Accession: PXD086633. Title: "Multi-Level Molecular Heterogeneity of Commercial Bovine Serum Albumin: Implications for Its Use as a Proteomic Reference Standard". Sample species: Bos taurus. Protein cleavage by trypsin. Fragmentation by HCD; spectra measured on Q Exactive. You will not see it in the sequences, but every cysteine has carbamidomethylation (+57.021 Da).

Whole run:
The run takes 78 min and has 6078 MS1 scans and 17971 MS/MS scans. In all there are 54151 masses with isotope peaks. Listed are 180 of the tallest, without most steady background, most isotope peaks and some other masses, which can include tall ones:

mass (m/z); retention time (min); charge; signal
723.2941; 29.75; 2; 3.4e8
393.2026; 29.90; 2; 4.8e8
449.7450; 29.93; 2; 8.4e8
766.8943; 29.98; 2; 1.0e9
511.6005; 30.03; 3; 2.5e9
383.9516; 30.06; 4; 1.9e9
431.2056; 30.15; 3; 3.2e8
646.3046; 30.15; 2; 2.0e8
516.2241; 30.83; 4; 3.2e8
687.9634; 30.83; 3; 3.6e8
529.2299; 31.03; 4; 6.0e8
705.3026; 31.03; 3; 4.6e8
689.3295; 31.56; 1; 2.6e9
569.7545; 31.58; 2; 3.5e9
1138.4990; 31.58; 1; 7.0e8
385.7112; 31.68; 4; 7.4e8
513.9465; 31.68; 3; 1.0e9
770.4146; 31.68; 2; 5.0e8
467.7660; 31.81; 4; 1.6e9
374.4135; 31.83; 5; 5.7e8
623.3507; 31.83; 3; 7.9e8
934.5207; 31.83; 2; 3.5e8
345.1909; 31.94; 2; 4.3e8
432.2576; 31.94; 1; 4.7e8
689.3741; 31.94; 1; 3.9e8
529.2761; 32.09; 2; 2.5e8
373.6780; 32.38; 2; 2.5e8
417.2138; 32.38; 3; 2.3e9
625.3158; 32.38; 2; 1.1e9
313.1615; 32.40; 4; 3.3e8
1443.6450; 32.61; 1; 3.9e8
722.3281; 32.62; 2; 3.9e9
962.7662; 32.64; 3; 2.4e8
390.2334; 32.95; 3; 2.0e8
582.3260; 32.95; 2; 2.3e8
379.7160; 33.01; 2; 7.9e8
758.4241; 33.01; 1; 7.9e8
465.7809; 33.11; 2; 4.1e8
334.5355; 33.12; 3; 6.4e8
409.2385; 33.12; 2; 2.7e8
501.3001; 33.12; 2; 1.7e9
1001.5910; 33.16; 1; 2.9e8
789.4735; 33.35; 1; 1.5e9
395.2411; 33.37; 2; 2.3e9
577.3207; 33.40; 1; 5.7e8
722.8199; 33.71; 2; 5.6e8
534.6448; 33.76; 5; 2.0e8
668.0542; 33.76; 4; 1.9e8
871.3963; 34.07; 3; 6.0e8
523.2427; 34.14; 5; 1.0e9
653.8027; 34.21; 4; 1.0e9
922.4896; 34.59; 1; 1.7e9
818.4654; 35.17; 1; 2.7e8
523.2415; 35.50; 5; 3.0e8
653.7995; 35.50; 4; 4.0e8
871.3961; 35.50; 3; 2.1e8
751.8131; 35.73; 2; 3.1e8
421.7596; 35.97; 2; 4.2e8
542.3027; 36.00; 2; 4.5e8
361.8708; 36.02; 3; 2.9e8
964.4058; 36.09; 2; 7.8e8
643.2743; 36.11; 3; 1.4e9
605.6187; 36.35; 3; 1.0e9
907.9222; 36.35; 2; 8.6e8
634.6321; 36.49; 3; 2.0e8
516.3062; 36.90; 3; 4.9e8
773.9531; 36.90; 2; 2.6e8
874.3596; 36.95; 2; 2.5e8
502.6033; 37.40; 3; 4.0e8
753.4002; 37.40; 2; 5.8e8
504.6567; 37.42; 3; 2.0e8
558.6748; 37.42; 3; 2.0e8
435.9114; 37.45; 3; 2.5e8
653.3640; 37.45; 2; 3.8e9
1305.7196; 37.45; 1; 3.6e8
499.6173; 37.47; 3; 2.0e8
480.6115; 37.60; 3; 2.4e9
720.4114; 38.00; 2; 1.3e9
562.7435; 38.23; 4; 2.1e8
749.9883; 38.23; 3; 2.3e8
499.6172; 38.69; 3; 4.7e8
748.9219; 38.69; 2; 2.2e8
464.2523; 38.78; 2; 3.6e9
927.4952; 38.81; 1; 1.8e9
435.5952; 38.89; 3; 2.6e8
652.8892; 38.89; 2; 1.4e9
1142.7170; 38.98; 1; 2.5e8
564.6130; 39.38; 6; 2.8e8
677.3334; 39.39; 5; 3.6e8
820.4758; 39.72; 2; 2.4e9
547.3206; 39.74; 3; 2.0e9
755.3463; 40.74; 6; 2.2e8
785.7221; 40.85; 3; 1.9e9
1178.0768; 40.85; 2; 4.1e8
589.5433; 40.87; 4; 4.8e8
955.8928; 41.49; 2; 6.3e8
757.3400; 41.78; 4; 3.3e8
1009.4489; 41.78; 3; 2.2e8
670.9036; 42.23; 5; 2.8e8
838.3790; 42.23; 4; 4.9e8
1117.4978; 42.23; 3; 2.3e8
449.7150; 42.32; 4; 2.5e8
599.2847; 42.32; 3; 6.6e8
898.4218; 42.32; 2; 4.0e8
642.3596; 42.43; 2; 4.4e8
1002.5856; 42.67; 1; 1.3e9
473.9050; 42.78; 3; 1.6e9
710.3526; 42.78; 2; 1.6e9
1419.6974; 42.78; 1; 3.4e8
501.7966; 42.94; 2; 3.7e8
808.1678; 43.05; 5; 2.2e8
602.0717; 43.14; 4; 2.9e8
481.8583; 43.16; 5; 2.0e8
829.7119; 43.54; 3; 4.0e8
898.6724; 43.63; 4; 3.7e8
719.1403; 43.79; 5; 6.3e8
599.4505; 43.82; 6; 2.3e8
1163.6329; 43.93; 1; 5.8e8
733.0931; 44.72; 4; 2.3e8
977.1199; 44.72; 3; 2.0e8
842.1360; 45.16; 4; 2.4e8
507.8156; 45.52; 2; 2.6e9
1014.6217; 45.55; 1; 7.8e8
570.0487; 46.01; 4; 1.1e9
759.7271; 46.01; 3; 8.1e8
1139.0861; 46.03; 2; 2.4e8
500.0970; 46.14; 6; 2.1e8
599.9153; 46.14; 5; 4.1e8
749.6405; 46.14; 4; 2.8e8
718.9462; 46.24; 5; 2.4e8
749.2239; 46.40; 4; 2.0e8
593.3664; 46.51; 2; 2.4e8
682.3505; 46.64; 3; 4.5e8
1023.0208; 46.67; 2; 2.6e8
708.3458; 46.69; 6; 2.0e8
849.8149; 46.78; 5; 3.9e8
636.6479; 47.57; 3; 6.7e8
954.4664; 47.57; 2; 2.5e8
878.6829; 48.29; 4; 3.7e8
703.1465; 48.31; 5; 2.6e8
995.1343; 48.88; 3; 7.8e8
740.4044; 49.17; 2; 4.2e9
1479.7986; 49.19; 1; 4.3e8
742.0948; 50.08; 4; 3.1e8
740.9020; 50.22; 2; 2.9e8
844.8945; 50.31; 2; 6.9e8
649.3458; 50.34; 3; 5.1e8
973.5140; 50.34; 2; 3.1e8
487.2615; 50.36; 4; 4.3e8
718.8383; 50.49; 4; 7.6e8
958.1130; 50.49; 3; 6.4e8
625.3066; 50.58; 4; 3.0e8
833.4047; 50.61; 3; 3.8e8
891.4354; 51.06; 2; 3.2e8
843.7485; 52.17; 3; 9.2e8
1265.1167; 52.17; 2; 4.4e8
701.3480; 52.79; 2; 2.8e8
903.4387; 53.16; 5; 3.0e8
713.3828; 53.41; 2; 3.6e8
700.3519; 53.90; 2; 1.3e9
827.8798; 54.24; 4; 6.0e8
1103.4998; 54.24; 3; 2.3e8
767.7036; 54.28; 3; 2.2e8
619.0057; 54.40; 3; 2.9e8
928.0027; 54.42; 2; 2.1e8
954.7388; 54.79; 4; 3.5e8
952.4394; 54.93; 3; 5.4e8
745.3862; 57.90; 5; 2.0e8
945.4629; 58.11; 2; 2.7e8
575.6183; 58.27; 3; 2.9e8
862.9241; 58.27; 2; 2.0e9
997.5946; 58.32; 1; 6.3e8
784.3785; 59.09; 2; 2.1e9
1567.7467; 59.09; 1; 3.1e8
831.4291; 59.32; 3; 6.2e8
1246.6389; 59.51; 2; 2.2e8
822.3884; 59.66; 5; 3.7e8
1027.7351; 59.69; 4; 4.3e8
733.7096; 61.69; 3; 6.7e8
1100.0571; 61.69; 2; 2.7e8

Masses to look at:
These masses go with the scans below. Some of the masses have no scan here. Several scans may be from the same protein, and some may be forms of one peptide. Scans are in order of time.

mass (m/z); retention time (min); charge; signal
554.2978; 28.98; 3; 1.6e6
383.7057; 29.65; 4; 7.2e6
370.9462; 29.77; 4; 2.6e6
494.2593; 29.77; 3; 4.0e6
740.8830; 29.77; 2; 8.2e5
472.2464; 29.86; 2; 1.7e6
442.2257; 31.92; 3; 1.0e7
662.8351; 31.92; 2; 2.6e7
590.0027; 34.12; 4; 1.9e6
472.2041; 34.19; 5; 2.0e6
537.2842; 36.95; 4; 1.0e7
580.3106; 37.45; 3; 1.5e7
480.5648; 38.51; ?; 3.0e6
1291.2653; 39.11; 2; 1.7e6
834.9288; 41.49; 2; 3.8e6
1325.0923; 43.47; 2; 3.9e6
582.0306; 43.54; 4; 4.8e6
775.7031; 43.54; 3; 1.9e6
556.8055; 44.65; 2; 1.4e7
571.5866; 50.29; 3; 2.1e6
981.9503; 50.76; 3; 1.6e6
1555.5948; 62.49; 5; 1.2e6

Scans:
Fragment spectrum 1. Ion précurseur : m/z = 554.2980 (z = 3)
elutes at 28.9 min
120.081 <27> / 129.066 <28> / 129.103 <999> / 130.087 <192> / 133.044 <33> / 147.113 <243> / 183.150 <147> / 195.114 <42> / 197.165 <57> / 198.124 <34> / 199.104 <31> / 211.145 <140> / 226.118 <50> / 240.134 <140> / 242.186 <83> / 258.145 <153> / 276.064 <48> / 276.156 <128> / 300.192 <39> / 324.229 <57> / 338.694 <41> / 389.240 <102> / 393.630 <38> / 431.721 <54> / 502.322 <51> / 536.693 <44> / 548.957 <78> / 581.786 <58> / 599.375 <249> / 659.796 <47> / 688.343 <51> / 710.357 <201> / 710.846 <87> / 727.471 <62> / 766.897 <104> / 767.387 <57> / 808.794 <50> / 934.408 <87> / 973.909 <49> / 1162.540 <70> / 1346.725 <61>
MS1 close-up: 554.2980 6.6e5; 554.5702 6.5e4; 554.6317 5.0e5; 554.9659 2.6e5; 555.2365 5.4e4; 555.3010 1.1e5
Explained peaks: 147.113 (y1), 502.322 (y4), 599.375 (y5), 300.192 (y5++), 766.897 (y13++), 129.103 (b2++), 130.087 (y1-NH3), 242.186 (y2-H2O)
Possible peptides:
1. KKSQAWSDMPQ[+0.9840]IIK, probability 0.80
Source protein: CRACD like (CRACDL, A0A3Q1MRY2), if the peptide is right

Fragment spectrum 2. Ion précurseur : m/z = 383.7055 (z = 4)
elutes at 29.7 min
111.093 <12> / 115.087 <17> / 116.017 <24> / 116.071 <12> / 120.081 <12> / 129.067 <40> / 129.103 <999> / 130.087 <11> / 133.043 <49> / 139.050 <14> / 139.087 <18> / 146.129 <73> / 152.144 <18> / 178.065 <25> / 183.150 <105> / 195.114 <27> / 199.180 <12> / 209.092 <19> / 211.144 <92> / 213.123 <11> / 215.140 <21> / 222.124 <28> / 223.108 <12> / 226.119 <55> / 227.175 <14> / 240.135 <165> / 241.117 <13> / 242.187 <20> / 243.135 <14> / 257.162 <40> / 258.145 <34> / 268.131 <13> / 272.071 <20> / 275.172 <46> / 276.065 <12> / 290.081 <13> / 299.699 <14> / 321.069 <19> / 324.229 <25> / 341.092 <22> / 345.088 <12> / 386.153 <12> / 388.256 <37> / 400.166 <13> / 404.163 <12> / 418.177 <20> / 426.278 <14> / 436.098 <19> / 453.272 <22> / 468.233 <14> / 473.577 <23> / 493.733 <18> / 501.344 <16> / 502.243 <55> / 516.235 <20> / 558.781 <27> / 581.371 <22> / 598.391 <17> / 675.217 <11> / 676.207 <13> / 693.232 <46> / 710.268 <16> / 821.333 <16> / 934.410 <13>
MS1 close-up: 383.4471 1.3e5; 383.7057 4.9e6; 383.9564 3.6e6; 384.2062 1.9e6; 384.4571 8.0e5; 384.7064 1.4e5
Explained peaks: 501.344 (y4), 598.391 (y5), 299.699 (y5++), 934.410 (b8), 516.235 (b9++), 129.103 (y1-H2O), 130.087 (y1-NH3), 242.187 (y2-H2O), 581.371 (y5-NH3)
Possible peptides:
1. KSQAWSDMPQIIK, probability 0.25
Source protein: CRACD like (CRACDL, A0A3Q1MRY2), if the peptide is right

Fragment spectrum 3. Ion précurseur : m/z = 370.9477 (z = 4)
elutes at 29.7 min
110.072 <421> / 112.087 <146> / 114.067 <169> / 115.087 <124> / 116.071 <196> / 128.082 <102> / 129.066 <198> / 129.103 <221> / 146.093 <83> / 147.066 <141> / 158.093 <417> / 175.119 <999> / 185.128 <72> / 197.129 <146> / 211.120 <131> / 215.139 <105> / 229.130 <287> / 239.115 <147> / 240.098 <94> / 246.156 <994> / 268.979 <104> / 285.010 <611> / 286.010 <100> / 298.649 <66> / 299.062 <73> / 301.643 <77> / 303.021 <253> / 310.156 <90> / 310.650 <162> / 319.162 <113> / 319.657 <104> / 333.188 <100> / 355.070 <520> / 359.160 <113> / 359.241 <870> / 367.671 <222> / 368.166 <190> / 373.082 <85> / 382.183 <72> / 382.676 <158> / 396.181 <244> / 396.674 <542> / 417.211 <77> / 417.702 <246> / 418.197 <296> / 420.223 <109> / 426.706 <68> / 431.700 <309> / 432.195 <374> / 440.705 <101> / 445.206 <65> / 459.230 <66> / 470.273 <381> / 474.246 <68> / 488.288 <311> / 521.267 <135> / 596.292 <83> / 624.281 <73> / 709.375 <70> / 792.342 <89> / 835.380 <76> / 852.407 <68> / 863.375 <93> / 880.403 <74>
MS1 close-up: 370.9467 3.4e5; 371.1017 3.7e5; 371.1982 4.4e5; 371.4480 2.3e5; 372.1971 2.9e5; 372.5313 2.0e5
Explained peaks: 175.119 (y1), 246.156 (y2), 359.241 (y3), 488.288 (y4), 319.162 (b5++), 880.403 (b8), 440.705 (b8++), 158.093 (y1-NH3), 470.273 (y4-H2O), 239.115 (b2-H2O), 240.098 (b2-NH3), 310.156 (b5-H2O++), 310.650 (b5-NH3++), 367.671 (b6-H2O++), 368.166 (b6-NH3++), 792.342 (b7-NH3), 396.181 (b7-H2O++), 396.674 (b7-NH3++), 863.375 (b8-NH3), 431.700 (b8-H2O++), 432.195 (b8-NH3++), 229.130 (a2), 852.407 (a8), 129.066 (internal GA), 185.128 (internal AL), 110.072 (imm H), 112.087 (imm R-NH3)
Possible peptides:
1. QQHSRDGALELAR, probability 0.99
Source protein: Complement C3 (C3, Q2UVX4)

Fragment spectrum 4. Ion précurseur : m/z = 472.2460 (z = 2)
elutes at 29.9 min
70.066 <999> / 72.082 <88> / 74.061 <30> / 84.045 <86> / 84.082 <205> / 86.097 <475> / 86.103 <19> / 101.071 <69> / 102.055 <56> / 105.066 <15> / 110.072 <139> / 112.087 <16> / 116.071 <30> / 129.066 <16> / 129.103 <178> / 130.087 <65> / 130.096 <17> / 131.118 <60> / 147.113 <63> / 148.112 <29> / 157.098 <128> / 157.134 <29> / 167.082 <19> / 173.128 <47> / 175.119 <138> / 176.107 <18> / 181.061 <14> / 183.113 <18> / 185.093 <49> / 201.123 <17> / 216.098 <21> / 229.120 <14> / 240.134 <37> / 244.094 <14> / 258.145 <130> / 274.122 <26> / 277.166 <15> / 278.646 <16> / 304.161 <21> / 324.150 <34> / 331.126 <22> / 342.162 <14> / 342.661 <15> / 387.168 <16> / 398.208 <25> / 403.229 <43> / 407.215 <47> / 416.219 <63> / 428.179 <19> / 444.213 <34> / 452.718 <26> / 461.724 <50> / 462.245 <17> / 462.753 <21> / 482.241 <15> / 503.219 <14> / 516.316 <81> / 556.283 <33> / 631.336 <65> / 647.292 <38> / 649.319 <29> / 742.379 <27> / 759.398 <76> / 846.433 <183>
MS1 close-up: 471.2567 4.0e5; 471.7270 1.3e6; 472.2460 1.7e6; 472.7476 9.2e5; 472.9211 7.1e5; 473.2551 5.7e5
Explained peaks: 175.119 (y1), 304.161 (y2), 403.229 (y3), 516.316 (y4), 631.336 (y5), 759.398 (y6), 846.433 (y7), 185.093 (b2), 428.179 (b4), 742.379 (y6-NH3), 167.082 (b2-H2O), 157.098 (a2), 201.123 (internal DI-CO), 216.098 (internal SQ), 229.120 (internal DI), 244.094 (internal QD), 331.126 (internal SQD), 444.213 (internal SQDI), 70.066 (imm P), 72.082 (imm V), 84.045 (imm E-H2O), 86.097 (imm L/I), 101.071 (imm Q), 102.055 (imm E), 112.087 (imm R-NH3)
Possible peptides:
1. PSQDIVER, probability 0.99
Source protein: Joining chain of multimeric IgA and IgM (JCHAIN, A0AAA9SFD8)

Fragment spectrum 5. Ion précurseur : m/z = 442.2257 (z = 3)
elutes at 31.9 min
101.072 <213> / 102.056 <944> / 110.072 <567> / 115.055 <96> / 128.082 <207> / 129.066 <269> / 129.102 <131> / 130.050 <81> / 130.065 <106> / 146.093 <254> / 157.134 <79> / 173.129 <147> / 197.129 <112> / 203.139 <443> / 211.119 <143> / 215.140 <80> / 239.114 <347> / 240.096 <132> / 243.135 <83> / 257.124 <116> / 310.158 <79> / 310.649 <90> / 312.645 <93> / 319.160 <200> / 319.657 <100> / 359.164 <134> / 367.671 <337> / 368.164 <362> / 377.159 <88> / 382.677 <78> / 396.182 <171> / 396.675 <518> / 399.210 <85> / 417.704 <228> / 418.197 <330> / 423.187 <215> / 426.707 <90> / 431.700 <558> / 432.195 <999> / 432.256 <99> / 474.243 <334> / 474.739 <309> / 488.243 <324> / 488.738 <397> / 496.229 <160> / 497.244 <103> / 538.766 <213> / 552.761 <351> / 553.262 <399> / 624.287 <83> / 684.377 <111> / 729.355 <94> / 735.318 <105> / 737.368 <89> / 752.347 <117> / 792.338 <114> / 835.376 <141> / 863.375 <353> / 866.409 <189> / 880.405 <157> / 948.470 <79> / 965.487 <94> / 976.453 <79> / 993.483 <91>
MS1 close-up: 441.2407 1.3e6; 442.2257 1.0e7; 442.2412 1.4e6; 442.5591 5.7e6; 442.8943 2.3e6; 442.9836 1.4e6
Relative to scan 3, this peptide measures about 156.11 Da lighter. Recurring here: scan 3's b5++ and b8. Moved by the same mass: that scan's y3 to 203.139 (y2 here).
Explained peaks: 203.139 (y2), 257.124 (b2), 319.160 (b5++), 752.347 (b6), 880.405 (b8), 993.483 (b9), 497.244 (b9++), 239.114 (b2-H2O), 240.096 (b2-NH3), 377.159 (b3-NH3), 310.158 (b5-H2O++), 310.649 (b5-NH3++), 735.318 (b6-NH3), 367.671 (b6-H2O++), 368.164 (b6-NH3++), 792.338 (b7-NH3), 396.182 (b7-H2O++), 396.675 (b7-NH3++), 863.375 (b8-NH3), 431.700 (b8-H2O++), 432.195 (b8-NH3++), 976.453 (b9-NH3), 488.243 (b9-H2O++), 488.738 (b9-NH3++), 552.761 (b10-H2O++), 553.262 (b10-NH3++), 101.072 (a1), 965.487 (a9), 129.066 (internal GA), 215.140 (internal LE-CO), 243.135 (internal LE), 496.229 (internal HSRD), 102.056 (imm E), 110.072 (imm H)
Possible peptides:
1. QQHSRDGALELA, probability 0.99
Source protein: Complement C3 (C3, Q2UVX4)

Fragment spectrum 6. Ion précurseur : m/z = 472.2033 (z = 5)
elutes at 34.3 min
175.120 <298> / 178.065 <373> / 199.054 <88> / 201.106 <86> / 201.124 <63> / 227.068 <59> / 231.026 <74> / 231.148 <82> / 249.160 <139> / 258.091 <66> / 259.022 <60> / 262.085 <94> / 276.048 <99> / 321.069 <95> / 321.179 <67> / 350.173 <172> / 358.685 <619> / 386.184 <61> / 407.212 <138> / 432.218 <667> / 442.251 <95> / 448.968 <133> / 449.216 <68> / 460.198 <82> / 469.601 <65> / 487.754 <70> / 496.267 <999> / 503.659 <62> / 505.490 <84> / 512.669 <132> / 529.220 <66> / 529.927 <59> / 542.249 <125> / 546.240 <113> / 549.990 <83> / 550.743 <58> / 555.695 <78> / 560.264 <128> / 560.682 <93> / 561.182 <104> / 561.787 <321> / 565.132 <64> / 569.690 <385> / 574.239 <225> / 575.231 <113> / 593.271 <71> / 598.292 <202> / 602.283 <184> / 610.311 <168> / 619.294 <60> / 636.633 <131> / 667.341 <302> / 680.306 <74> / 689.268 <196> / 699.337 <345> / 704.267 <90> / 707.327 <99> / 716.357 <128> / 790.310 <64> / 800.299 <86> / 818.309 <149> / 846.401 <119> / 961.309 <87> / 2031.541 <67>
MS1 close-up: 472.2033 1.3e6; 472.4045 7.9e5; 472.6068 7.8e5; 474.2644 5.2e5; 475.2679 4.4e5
Explained peaks: 175.120 (y1), 716.357 (y5), 358.685 (y5++), 432.218 (y6++), 496.267 (y7++), 561.787 (y8++), 610.311 (y9++), 407.212 (y9+++), 667.341 (y10++), 598.292 (y14+++), 636.633 (y15+++), 321.069 (b2), 512.669 (b8++), 569.690 (b9++), 442.251 (y3-NH3), 602.283 (y4-NH3), 699.337 (y5-NH3), 350.173 (y5-NH3++), 846.401 (y6-NH3), 487.754 (y7-NH3++), 503.659 (b8-H2O++), 560.682 (b9-H2O++), 561.182 (b9-NH3++), 258.091 (internal PC), 460.198 (internal DGMR), 542.249 (internal PCQR)
Possible peptides:
1. CCEDGMRDNPMKFPCQRR, probability 0.99
Source protein: Complement C3 (C3, Q2UVX4)

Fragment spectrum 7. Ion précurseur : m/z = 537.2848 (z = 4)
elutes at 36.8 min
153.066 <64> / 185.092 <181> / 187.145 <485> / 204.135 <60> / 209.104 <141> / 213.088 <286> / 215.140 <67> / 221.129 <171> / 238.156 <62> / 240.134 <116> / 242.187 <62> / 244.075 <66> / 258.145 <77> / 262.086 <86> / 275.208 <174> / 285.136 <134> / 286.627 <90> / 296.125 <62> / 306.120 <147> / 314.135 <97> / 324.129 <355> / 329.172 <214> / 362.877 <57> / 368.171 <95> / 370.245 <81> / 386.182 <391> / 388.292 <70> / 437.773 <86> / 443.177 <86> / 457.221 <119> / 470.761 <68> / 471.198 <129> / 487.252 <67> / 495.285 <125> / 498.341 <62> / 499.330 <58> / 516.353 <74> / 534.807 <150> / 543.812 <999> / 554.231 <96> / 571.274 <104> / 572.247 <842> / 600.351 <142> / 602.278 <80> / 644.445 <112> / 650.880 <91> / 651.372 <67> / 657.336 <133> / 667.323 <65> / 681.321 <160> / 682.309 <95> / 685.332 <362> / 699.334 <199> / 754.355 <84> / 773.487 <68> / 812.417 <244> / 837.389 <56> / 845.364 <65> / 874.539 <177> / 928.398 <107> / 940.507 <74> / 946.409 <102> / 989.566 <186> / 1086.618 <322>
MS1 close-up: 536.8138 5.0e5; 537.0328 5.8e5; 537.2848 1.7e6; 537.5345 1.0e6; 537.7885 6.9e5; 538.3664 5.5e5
Explained peaks: none made
Possible peptides: no confident match

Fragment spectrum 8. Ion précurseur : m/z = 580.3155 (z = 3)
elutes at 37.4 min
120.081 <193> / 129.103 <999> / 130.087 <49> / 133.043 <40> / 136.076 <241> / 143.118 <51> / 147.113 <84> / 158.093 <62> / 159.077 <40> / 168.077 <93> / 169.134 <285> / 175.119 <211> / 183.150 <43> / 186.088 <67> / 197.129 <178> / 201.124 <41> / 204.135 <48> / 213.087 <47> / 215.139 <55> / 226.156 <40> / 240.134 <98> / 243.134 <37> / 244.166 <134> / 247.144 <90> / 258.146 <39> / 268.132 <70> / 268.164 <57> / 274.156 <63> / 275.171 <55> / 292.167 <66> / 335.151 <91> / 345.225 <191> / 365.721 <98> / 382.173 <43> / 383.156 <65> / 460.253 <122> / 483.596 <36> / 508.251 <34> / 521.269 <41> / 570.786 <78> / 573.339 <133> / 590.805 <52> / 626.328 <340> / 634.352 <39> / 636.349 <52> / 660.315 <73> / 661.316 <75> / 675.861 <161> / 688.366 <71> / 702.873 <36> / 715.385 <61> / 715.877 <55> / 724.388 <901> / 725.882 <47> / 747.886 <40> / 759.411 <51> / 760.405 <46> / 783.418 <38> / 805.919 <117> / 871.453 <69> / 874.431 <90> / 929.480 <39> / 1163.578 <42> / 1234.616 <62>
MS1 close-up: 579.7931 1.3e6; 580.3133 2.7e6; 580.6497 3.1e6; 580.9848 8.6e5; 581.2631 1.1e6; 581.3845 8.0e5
Explained peaks: 175.119 (y1), 365.721 (y6++), 590.805 (y10++), 626.328 (y11++), 675.861 (y12++), 724.388 (y13++), 805.919 (y14++), 292.167 (b2), 158.093 (y1-NH3), 929.480 (y8-NH3), 1163.578 (y10-NH3), 1234.616 (y11-NH3), 715.385 (y13-H2O++), 715.877 (y13-NH3++), 274.156 (b2-H2O), 240.134 (internal VAS-H2O), 258.146 (internal VAS), 268.164 (internal PVA), 120.081 (imm F), 136.076 (imm Y)
Possible peptides:
1. KYPVASFTDRTLNAR, probability 0.99
Source protein: Serpin family G member 1 (SERPING1, A0AAA9TZ37)

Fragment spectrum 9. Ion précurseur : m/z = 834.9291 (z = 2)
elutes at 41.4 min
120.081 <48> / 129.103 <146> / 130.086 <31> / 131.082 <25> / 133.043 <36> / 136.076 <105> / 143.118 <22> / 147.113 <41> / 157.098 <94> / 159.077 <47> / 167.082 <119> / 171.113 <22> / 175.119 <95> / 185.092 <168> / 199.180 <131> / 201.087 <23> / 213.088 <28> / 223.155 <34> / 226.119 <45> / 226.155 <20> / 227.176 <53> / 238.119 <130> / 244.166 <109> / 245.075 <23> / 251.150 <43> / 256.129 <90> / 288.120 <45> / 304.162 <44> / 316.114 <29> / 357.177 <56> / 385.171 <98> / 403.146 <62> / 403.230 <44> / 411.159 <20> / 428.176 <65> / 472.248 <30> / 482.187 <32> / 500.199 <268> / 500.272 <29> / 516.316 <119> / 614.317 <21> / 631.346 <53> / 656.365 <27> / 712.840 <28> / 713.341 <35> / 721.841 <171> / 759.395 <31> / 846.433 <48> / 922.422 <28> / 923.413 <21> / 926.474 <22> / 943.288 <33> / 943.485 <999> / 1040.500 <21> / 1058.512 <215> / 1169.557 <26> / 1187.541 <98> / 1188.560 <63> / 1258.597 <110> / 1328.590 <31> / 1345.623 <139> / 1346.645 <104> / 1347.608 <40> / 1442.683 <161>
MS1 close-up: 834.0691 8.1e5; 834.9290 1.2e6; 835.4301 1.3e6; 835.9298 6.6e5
Compared with scan 4, this peptide measures about 725.37 Da heavier. Recurring here: scan 4's y1, y2, y3, y4, y5, y6 and y7.
Explained peaks: 175.119 (y1), 304.162 (y2), 403.230 (y3), 516.316 (y4), 631.346 (y5), 759.395 (y6), 846.433 (y7), 943.485 (y8), 472.248 (y8++), 1058.512 (y9), 1258.597 (y11), 1345.623 (y12), 1442.683 (y13), 721.841 (y13++), 227.176 (b2), 614.317 (y5-NH3), 1040.500 (y9-H2O), 1169.557 (y10-H2O), 1328.590 (y12-NH3), 712.840 (y13-H2O++), 199.180 (a2), 131.082 (internal SA-CO), 157.098 (internal PS-CO), 159.077 (internal SA), 167.082 (internal PS-H2O), 185.092 (internal PS), 201.087 (internal AE), 213.088 (internal DP), 238.119 (internal PSA-H2O), 245.075 (internal ED), 256.129 (internal PSA), 288.120 (internal SAE), 316.114 (internal AED), 357.177 (internal QDI), 385.171 (internal PSAE), 403.146 (internal SAED), 428.176 (internal DPSQ), 500.199 (internal PSAED), 713.341 (y13-H2O++ 13C)
Possible peptides:
1. IIPSAEDPSQDIVER, probability 0.99
Source protein: Joining chain of multimeric IgA and IgM (JCHAIN, A0AAA9SFD8)

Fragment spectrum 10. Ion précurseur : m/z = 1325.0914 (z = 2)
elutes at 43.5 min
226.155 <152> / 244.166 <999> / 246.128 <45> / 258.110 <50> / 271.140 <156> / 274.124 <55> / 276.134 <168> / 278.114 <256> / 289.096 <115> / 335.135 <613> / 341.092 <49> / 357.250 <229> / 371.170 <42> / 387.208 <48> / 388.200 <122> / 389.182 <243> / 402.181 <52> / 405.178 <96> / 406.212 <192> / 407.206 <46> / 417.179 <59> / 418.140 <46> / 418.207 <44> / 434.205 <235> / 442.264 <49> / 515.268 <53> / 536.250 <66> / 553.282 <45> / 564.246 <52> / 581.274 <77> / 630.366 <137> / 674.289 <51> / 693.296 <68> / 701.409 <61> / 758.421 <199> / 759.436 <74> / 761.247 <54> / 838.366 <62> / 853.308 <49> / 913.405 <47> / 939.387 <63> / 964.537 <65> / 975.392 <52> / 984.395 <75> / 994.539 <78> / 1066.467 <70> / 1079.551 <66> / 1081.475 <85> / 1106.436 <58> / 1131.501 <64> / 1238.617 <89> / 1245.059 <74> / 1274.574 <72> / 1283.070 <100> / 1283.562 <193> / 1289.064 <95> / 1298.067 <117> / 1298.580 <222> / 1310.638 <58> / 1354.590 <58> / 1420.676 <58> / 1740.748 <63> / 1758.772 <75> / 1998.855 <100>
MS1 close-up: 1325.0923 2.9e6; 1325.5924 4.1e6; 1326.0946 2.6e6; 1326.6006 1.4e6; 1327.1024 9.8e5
Explained peaks: none made
Possible peptides: not identified

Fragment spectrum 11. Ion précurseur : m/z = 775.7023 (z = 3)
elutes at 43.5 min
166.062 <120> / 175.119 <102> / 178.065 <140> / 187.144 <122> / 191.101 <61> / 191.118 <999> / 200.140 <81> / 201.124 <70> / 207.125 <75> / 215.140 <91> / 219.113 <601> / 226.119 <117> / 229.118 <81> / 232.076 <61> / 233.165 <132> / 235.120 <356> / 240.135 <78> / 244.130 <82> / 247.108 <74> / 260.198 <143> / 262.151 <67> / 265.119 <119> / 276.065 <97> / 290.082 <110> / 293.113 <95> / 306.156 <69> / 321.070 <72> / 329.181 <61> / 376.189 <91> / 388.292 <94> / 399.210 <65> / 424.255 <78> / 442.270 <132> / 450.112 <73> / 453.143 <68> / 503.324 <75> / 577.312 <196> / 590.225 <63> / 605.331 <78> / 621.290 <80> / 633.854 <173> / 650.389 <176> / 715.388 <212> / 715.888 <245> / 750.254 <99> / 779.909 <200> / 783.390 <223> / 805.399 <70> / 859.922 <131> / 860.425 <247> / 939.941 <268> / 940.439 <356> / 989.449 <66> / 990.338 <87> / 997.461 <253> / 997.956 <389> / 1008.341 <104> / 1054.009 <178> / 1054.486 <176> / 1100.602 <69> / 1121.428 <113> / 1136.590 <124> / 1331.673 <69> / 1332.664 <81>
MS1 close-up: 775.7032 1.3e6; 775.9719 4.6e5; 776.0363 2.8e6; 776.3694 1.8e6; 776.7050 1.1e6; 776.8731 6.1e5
Explained peaks: 175.119 (y1), 262.151 (y2), 399.210 (y3), 577.312 (y9++), 633.854 (y10++), 715.388 (y11++), 779.909 (y12++), 859.922 (y13++), 939.941 (y14++), 997.461 (y15++), 219.113 (b2), 191.101 (y3-H2O++), 1136.590 (y9-NH3), 191.118 (a2), 376.189 (internal FLD), 450.112 (internal CCE), 453.143 (internal CEY), 715.888 (y11++ 13C), 860.425 (y13++ 13C), 940.439 (y14++ 13C), 997.956 (y15++ 13C)
Possible peptides:
1. AFLDCCEYITQLRQQHSR, probability 0.99
Source protein: Complement C3 (C3, Q2UVX4)

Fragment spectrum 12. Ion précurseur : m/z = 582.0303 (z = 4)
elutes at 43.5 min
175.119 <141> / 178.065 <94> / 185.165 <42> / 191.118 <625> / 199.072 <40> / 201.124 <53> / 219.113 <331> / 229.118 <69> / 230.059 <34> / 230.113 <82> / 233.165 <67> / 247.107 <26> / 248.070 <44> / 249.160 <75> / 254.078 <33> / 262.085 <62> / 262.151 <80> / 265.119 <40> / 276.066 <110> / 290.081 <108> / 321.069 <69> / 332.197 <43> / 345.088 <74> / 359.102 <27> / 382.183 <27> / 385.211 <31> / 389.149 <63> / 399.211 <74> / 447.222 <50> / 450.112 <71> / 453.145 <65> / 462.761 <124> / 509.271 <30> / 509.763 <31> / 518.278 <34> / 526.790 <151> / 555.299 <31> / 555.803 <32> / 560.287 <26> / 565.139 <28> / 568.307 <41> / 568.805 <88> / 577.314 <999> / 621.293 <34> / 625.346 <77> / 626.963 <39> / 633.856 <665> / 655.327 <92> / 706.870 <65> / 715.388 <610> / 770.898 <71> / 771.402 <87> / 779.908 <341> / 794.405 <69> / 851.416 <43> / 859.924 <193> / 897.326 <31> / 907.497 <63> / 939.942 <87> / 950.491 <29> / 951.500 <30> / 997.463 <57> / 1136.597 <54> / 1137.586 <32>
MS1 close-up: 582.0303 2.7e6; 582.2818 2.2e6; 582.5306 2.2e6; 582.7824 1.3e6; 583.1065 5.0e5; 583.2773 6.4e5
The same neutral mass as scan 11, in a different charge state and at about the same time. Shared peaks include that scan's y2, y3, y9++, y10++, y11++, y12++, y13++ and y14++.
Explained peaks: 175.119 (y1), 262.151 (y2), 399.211 (y3), 655.327 (y5), 462.761 (y7++), 526.790 (y8++), 577.314 (y9++), 385.211 (y9+++), 633.856 (y10++), 715.388 (y11++), 779.908 (y12++), 859.924 (y13++), 939.942 (y14++), 626.963 (y14+++), 219.113 (b2), 332.197 (b3), 447.222 (b4), 382.183 (y3-NH3), 794.405 (y6-NH3), 518.278 (y8-NH3++), 1136.597 (y9-NH3), 568.307 (y9-H2O++), 568.805 (y9-NH3++), 625.346 (y10-NH3++), 706.870 (y11-NH3++), 770.898 (y12-H2O++), 771.402 (y12-NH3++), 851.416 (y13-NH3++), 191.118 (a2), 201.124 (internal LD-CO), 229.118 (internal LD), 230.113 (internal TQ), 248.070 (internal DC-CO), 262.085 (internal CE-CO), 276.066 (internal DC), 290.081 (internal CE), 321.069 (internal CC), 389.149 (internal LDC), 450.112 (internal CCE), 453.145 (internal CEY), 565.139 (internal DCCE)
Possible peptides:
1. AFLDCCEYITQLRQQHSR, probability 0.99
Source protein: Complement C3 (C3, Q2UVX4)

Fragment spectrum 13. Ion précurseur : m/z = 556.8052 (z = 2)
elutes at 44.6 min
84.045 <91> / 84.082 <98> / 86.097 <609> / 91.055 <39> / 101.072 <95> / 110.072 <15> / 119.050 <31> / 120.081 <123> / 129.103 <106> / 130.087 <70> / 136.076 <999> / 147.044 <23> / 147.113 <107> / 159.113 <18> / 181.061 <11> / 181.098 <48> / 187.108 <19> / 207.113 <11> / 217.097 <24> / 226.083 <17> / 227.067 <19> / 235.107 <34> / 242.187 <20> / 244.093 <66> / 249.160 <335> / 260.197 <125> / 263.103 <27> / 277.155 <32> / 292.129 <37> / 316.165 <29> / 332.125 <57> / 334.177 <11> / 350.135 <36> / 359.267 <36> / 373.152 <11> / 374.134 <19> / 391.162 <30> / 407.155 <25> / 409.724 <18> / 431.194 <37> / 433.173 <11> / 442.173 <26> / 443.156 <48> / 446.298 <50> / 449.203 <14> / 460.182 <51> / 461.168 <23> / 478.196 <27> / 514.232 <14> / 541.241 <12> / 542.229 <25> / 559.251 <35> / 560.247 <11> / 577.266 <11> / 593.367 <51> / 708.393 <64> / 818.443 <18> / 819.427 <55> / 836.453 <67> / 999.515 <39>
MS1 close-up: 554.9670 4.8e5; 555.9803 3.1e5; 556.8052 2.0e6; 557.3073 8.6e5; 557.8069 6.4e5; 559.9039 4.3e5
Explained peaks: 147.113 (y1), 260.197 (y2), 359.267 (y3), 446.298 (y4), 593.367 (y5), 708.393 (y6), 836.453 (y7), 999.515 (y8), 277.155 (b2), 129.103 (y1-H2O), 130.087 (y1-NH3), 242.187 (y2-H2O), 818.443 (y7-H2O), 819.427 (y7-NH3), 409.724 (y7-H2O++), 249.160 (a2), 159.113 (internal SV-CO), 187.108 (internal SV), 207.113 (internal FS-CO), 217.097 (internal FS-H2O), 235.107 (internal FS), 244.093 (internal QD), 263.103 (internal DF), 292.129 (internal YQ), 316.165 (internal FSV-H2O), 332.125 (internal DFS-H2O), 334.177 (internal FSV), 350.135 (internal DFS), 391.162 (internal QDF), 407.155 (internal YQD), 449.203 (internal DFSV), 478.196 (internal QDFS), 84.045 (imm Q-NH3), 84.082 (imm K-NH3), 86.097 (imm L/I), 101.072 (imm Q), 120.081 (imm F), 136.076 (imm Y)
Possible peptides:
1. LYQDFSVLK, probability 0.99
Source protein: Serpin family G member 1 (SERPING1, A0AAA9TZ37)

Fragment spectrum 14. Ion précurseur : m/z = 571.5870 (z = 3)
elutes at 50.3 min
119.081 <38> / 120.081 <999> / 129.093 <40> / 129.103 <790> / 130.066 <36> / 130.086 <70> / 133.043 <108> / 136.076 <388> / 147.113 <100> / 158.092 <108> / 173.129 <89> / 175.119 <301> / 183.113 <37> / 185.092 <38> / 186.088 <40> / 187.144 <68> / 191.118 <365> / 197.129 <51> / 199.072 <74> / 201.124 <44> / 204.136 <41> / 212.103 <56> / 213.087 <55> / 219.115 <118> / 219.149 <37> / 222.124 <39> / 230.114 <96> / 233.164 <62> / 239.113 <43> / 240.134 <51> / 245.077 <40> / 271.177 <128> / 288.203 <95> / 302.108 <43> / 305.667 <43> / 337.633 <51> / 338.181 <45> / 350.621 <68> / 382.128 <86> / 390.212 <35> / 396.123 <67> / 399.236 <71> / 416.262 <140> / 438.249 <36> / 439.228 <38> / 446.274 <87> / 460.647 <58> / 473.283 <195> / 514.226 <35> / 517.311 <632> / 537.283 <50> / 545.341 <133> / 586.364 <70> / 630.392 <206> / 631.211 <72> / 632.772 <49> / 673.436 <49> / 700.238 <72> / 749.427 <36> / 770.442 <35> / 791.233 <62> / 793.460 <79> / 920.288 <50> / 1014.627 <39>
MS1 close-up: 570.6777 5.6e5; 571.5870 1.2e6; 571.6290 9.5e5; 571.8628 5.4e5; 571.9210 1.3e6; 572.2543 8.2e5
Explained peaks: 175.119 (y1), 288.203 (y2), 416.262 (y3), 517.311 (y4), 630.392 (y5), 793.460 (y6), 219.115 (b2), 631.211 (b5), 920.288 (b7), 158.092 (y1-NH3), 271.177 (y2-NH3), 399.236 (y3-NH3), 191.118 (a2), 212.103 (internal TQ-H2O), 230.114 (internal TQ), 120.081 (imm F), 133.043 (imm C(cam)), 136.076 (imm Y)
Possible peptides:
1. AFLDCCEYITQLR with an aluminium ion in place of three protons (+23.958 Da); the site is not settled, probability 0.90
Source protein: Complement C3 (C3, Q2UVX4)

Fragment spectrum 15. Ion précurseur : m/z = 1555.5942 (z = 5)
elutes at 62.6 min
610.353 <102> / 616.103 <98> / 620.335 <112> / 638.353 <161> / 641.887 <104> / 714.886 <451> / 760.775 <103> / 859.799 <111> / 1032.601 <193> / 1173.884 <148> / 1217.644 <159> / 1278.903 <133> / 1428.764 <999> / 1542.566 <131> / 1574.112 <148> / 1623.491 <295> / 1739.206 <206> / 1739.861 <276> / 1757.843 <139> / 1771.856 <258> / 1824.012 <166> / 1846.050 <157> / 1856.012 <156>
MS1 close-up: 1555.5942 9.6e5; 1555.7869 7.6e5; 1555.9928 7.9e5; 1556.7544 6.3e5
Explained peaks: none made
Possible peptides: unassigned

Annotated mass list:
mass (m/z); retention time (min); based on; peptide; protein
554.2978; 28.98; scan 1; KKSQAWSDMPQ[+0.9840]IIK (uncertain); CRACDL, if the peptide is right
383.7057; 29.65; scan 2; KSQAWSDMPQIIK (only a guess); CRACDL, if the peptide is right
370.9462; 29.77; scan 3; QQHSRDGALELAR; C3
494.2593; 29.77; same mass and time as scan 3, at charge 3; QQHSRDGALELAR; C3
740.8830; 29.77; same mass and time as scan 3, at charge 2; QQHSRDGALELAR; C3
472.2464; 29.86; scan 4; PSQDIVER; JCHAIN
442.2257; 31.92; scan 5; QQHSRDGALELA; C3
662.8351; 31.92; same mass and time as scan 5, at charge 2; QQHSRDGALELA; C3
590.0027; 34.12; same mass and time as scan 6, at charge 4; CCEDGMRDNPMKFPCQRR; C3
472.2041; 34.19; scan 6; CCEDGMRDNPMKFPCQRR; C3
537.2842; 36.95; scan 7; not assigned; -
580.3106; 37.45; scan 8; KYPVASFTDRTLNAR; SERPING1
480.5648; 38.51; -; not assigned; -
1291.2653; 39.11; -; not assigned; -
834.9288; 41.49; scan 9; IIPSAEDPSQDIVER; JCHAIN
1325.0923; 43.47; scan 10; not assigned; -
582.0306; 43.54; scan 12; AFLDCCEYITQLRQQHSR; C3
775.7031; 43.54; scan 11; AFLDCCEYITQLRQQHSR; C3
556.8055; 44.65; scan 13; LYQDFSVLK; SERPING1
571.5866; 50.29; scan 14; AFLDCCEYITQLR, carrying an aluminium ion in place of three protons (+23.958 Da) at an undetermined site; C3
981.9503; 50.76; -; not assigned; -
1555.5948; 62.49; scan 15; not assigned; -

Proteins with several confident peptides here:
- Scans 3, 5, 6, 11, 12 and 14: 5 peptides of Complement C3 (C3, Q2UVX4). These scans cover residues 691-708 and 721-746 of its 1661 residues.
- Scans 4 and 9: 2 peptides of Joining chain of multimeric IgA and IgM (JCHAIN, A0AAA9SFD8). These scans cover residues 101-115 of its 214 residues.
- Scans 8 and 13: 2 peptides of Serpin family G member 1 (SERPING1, A0AAA9TZ37). These scans cover residues 138-146 and 314-328 of its 479 residues.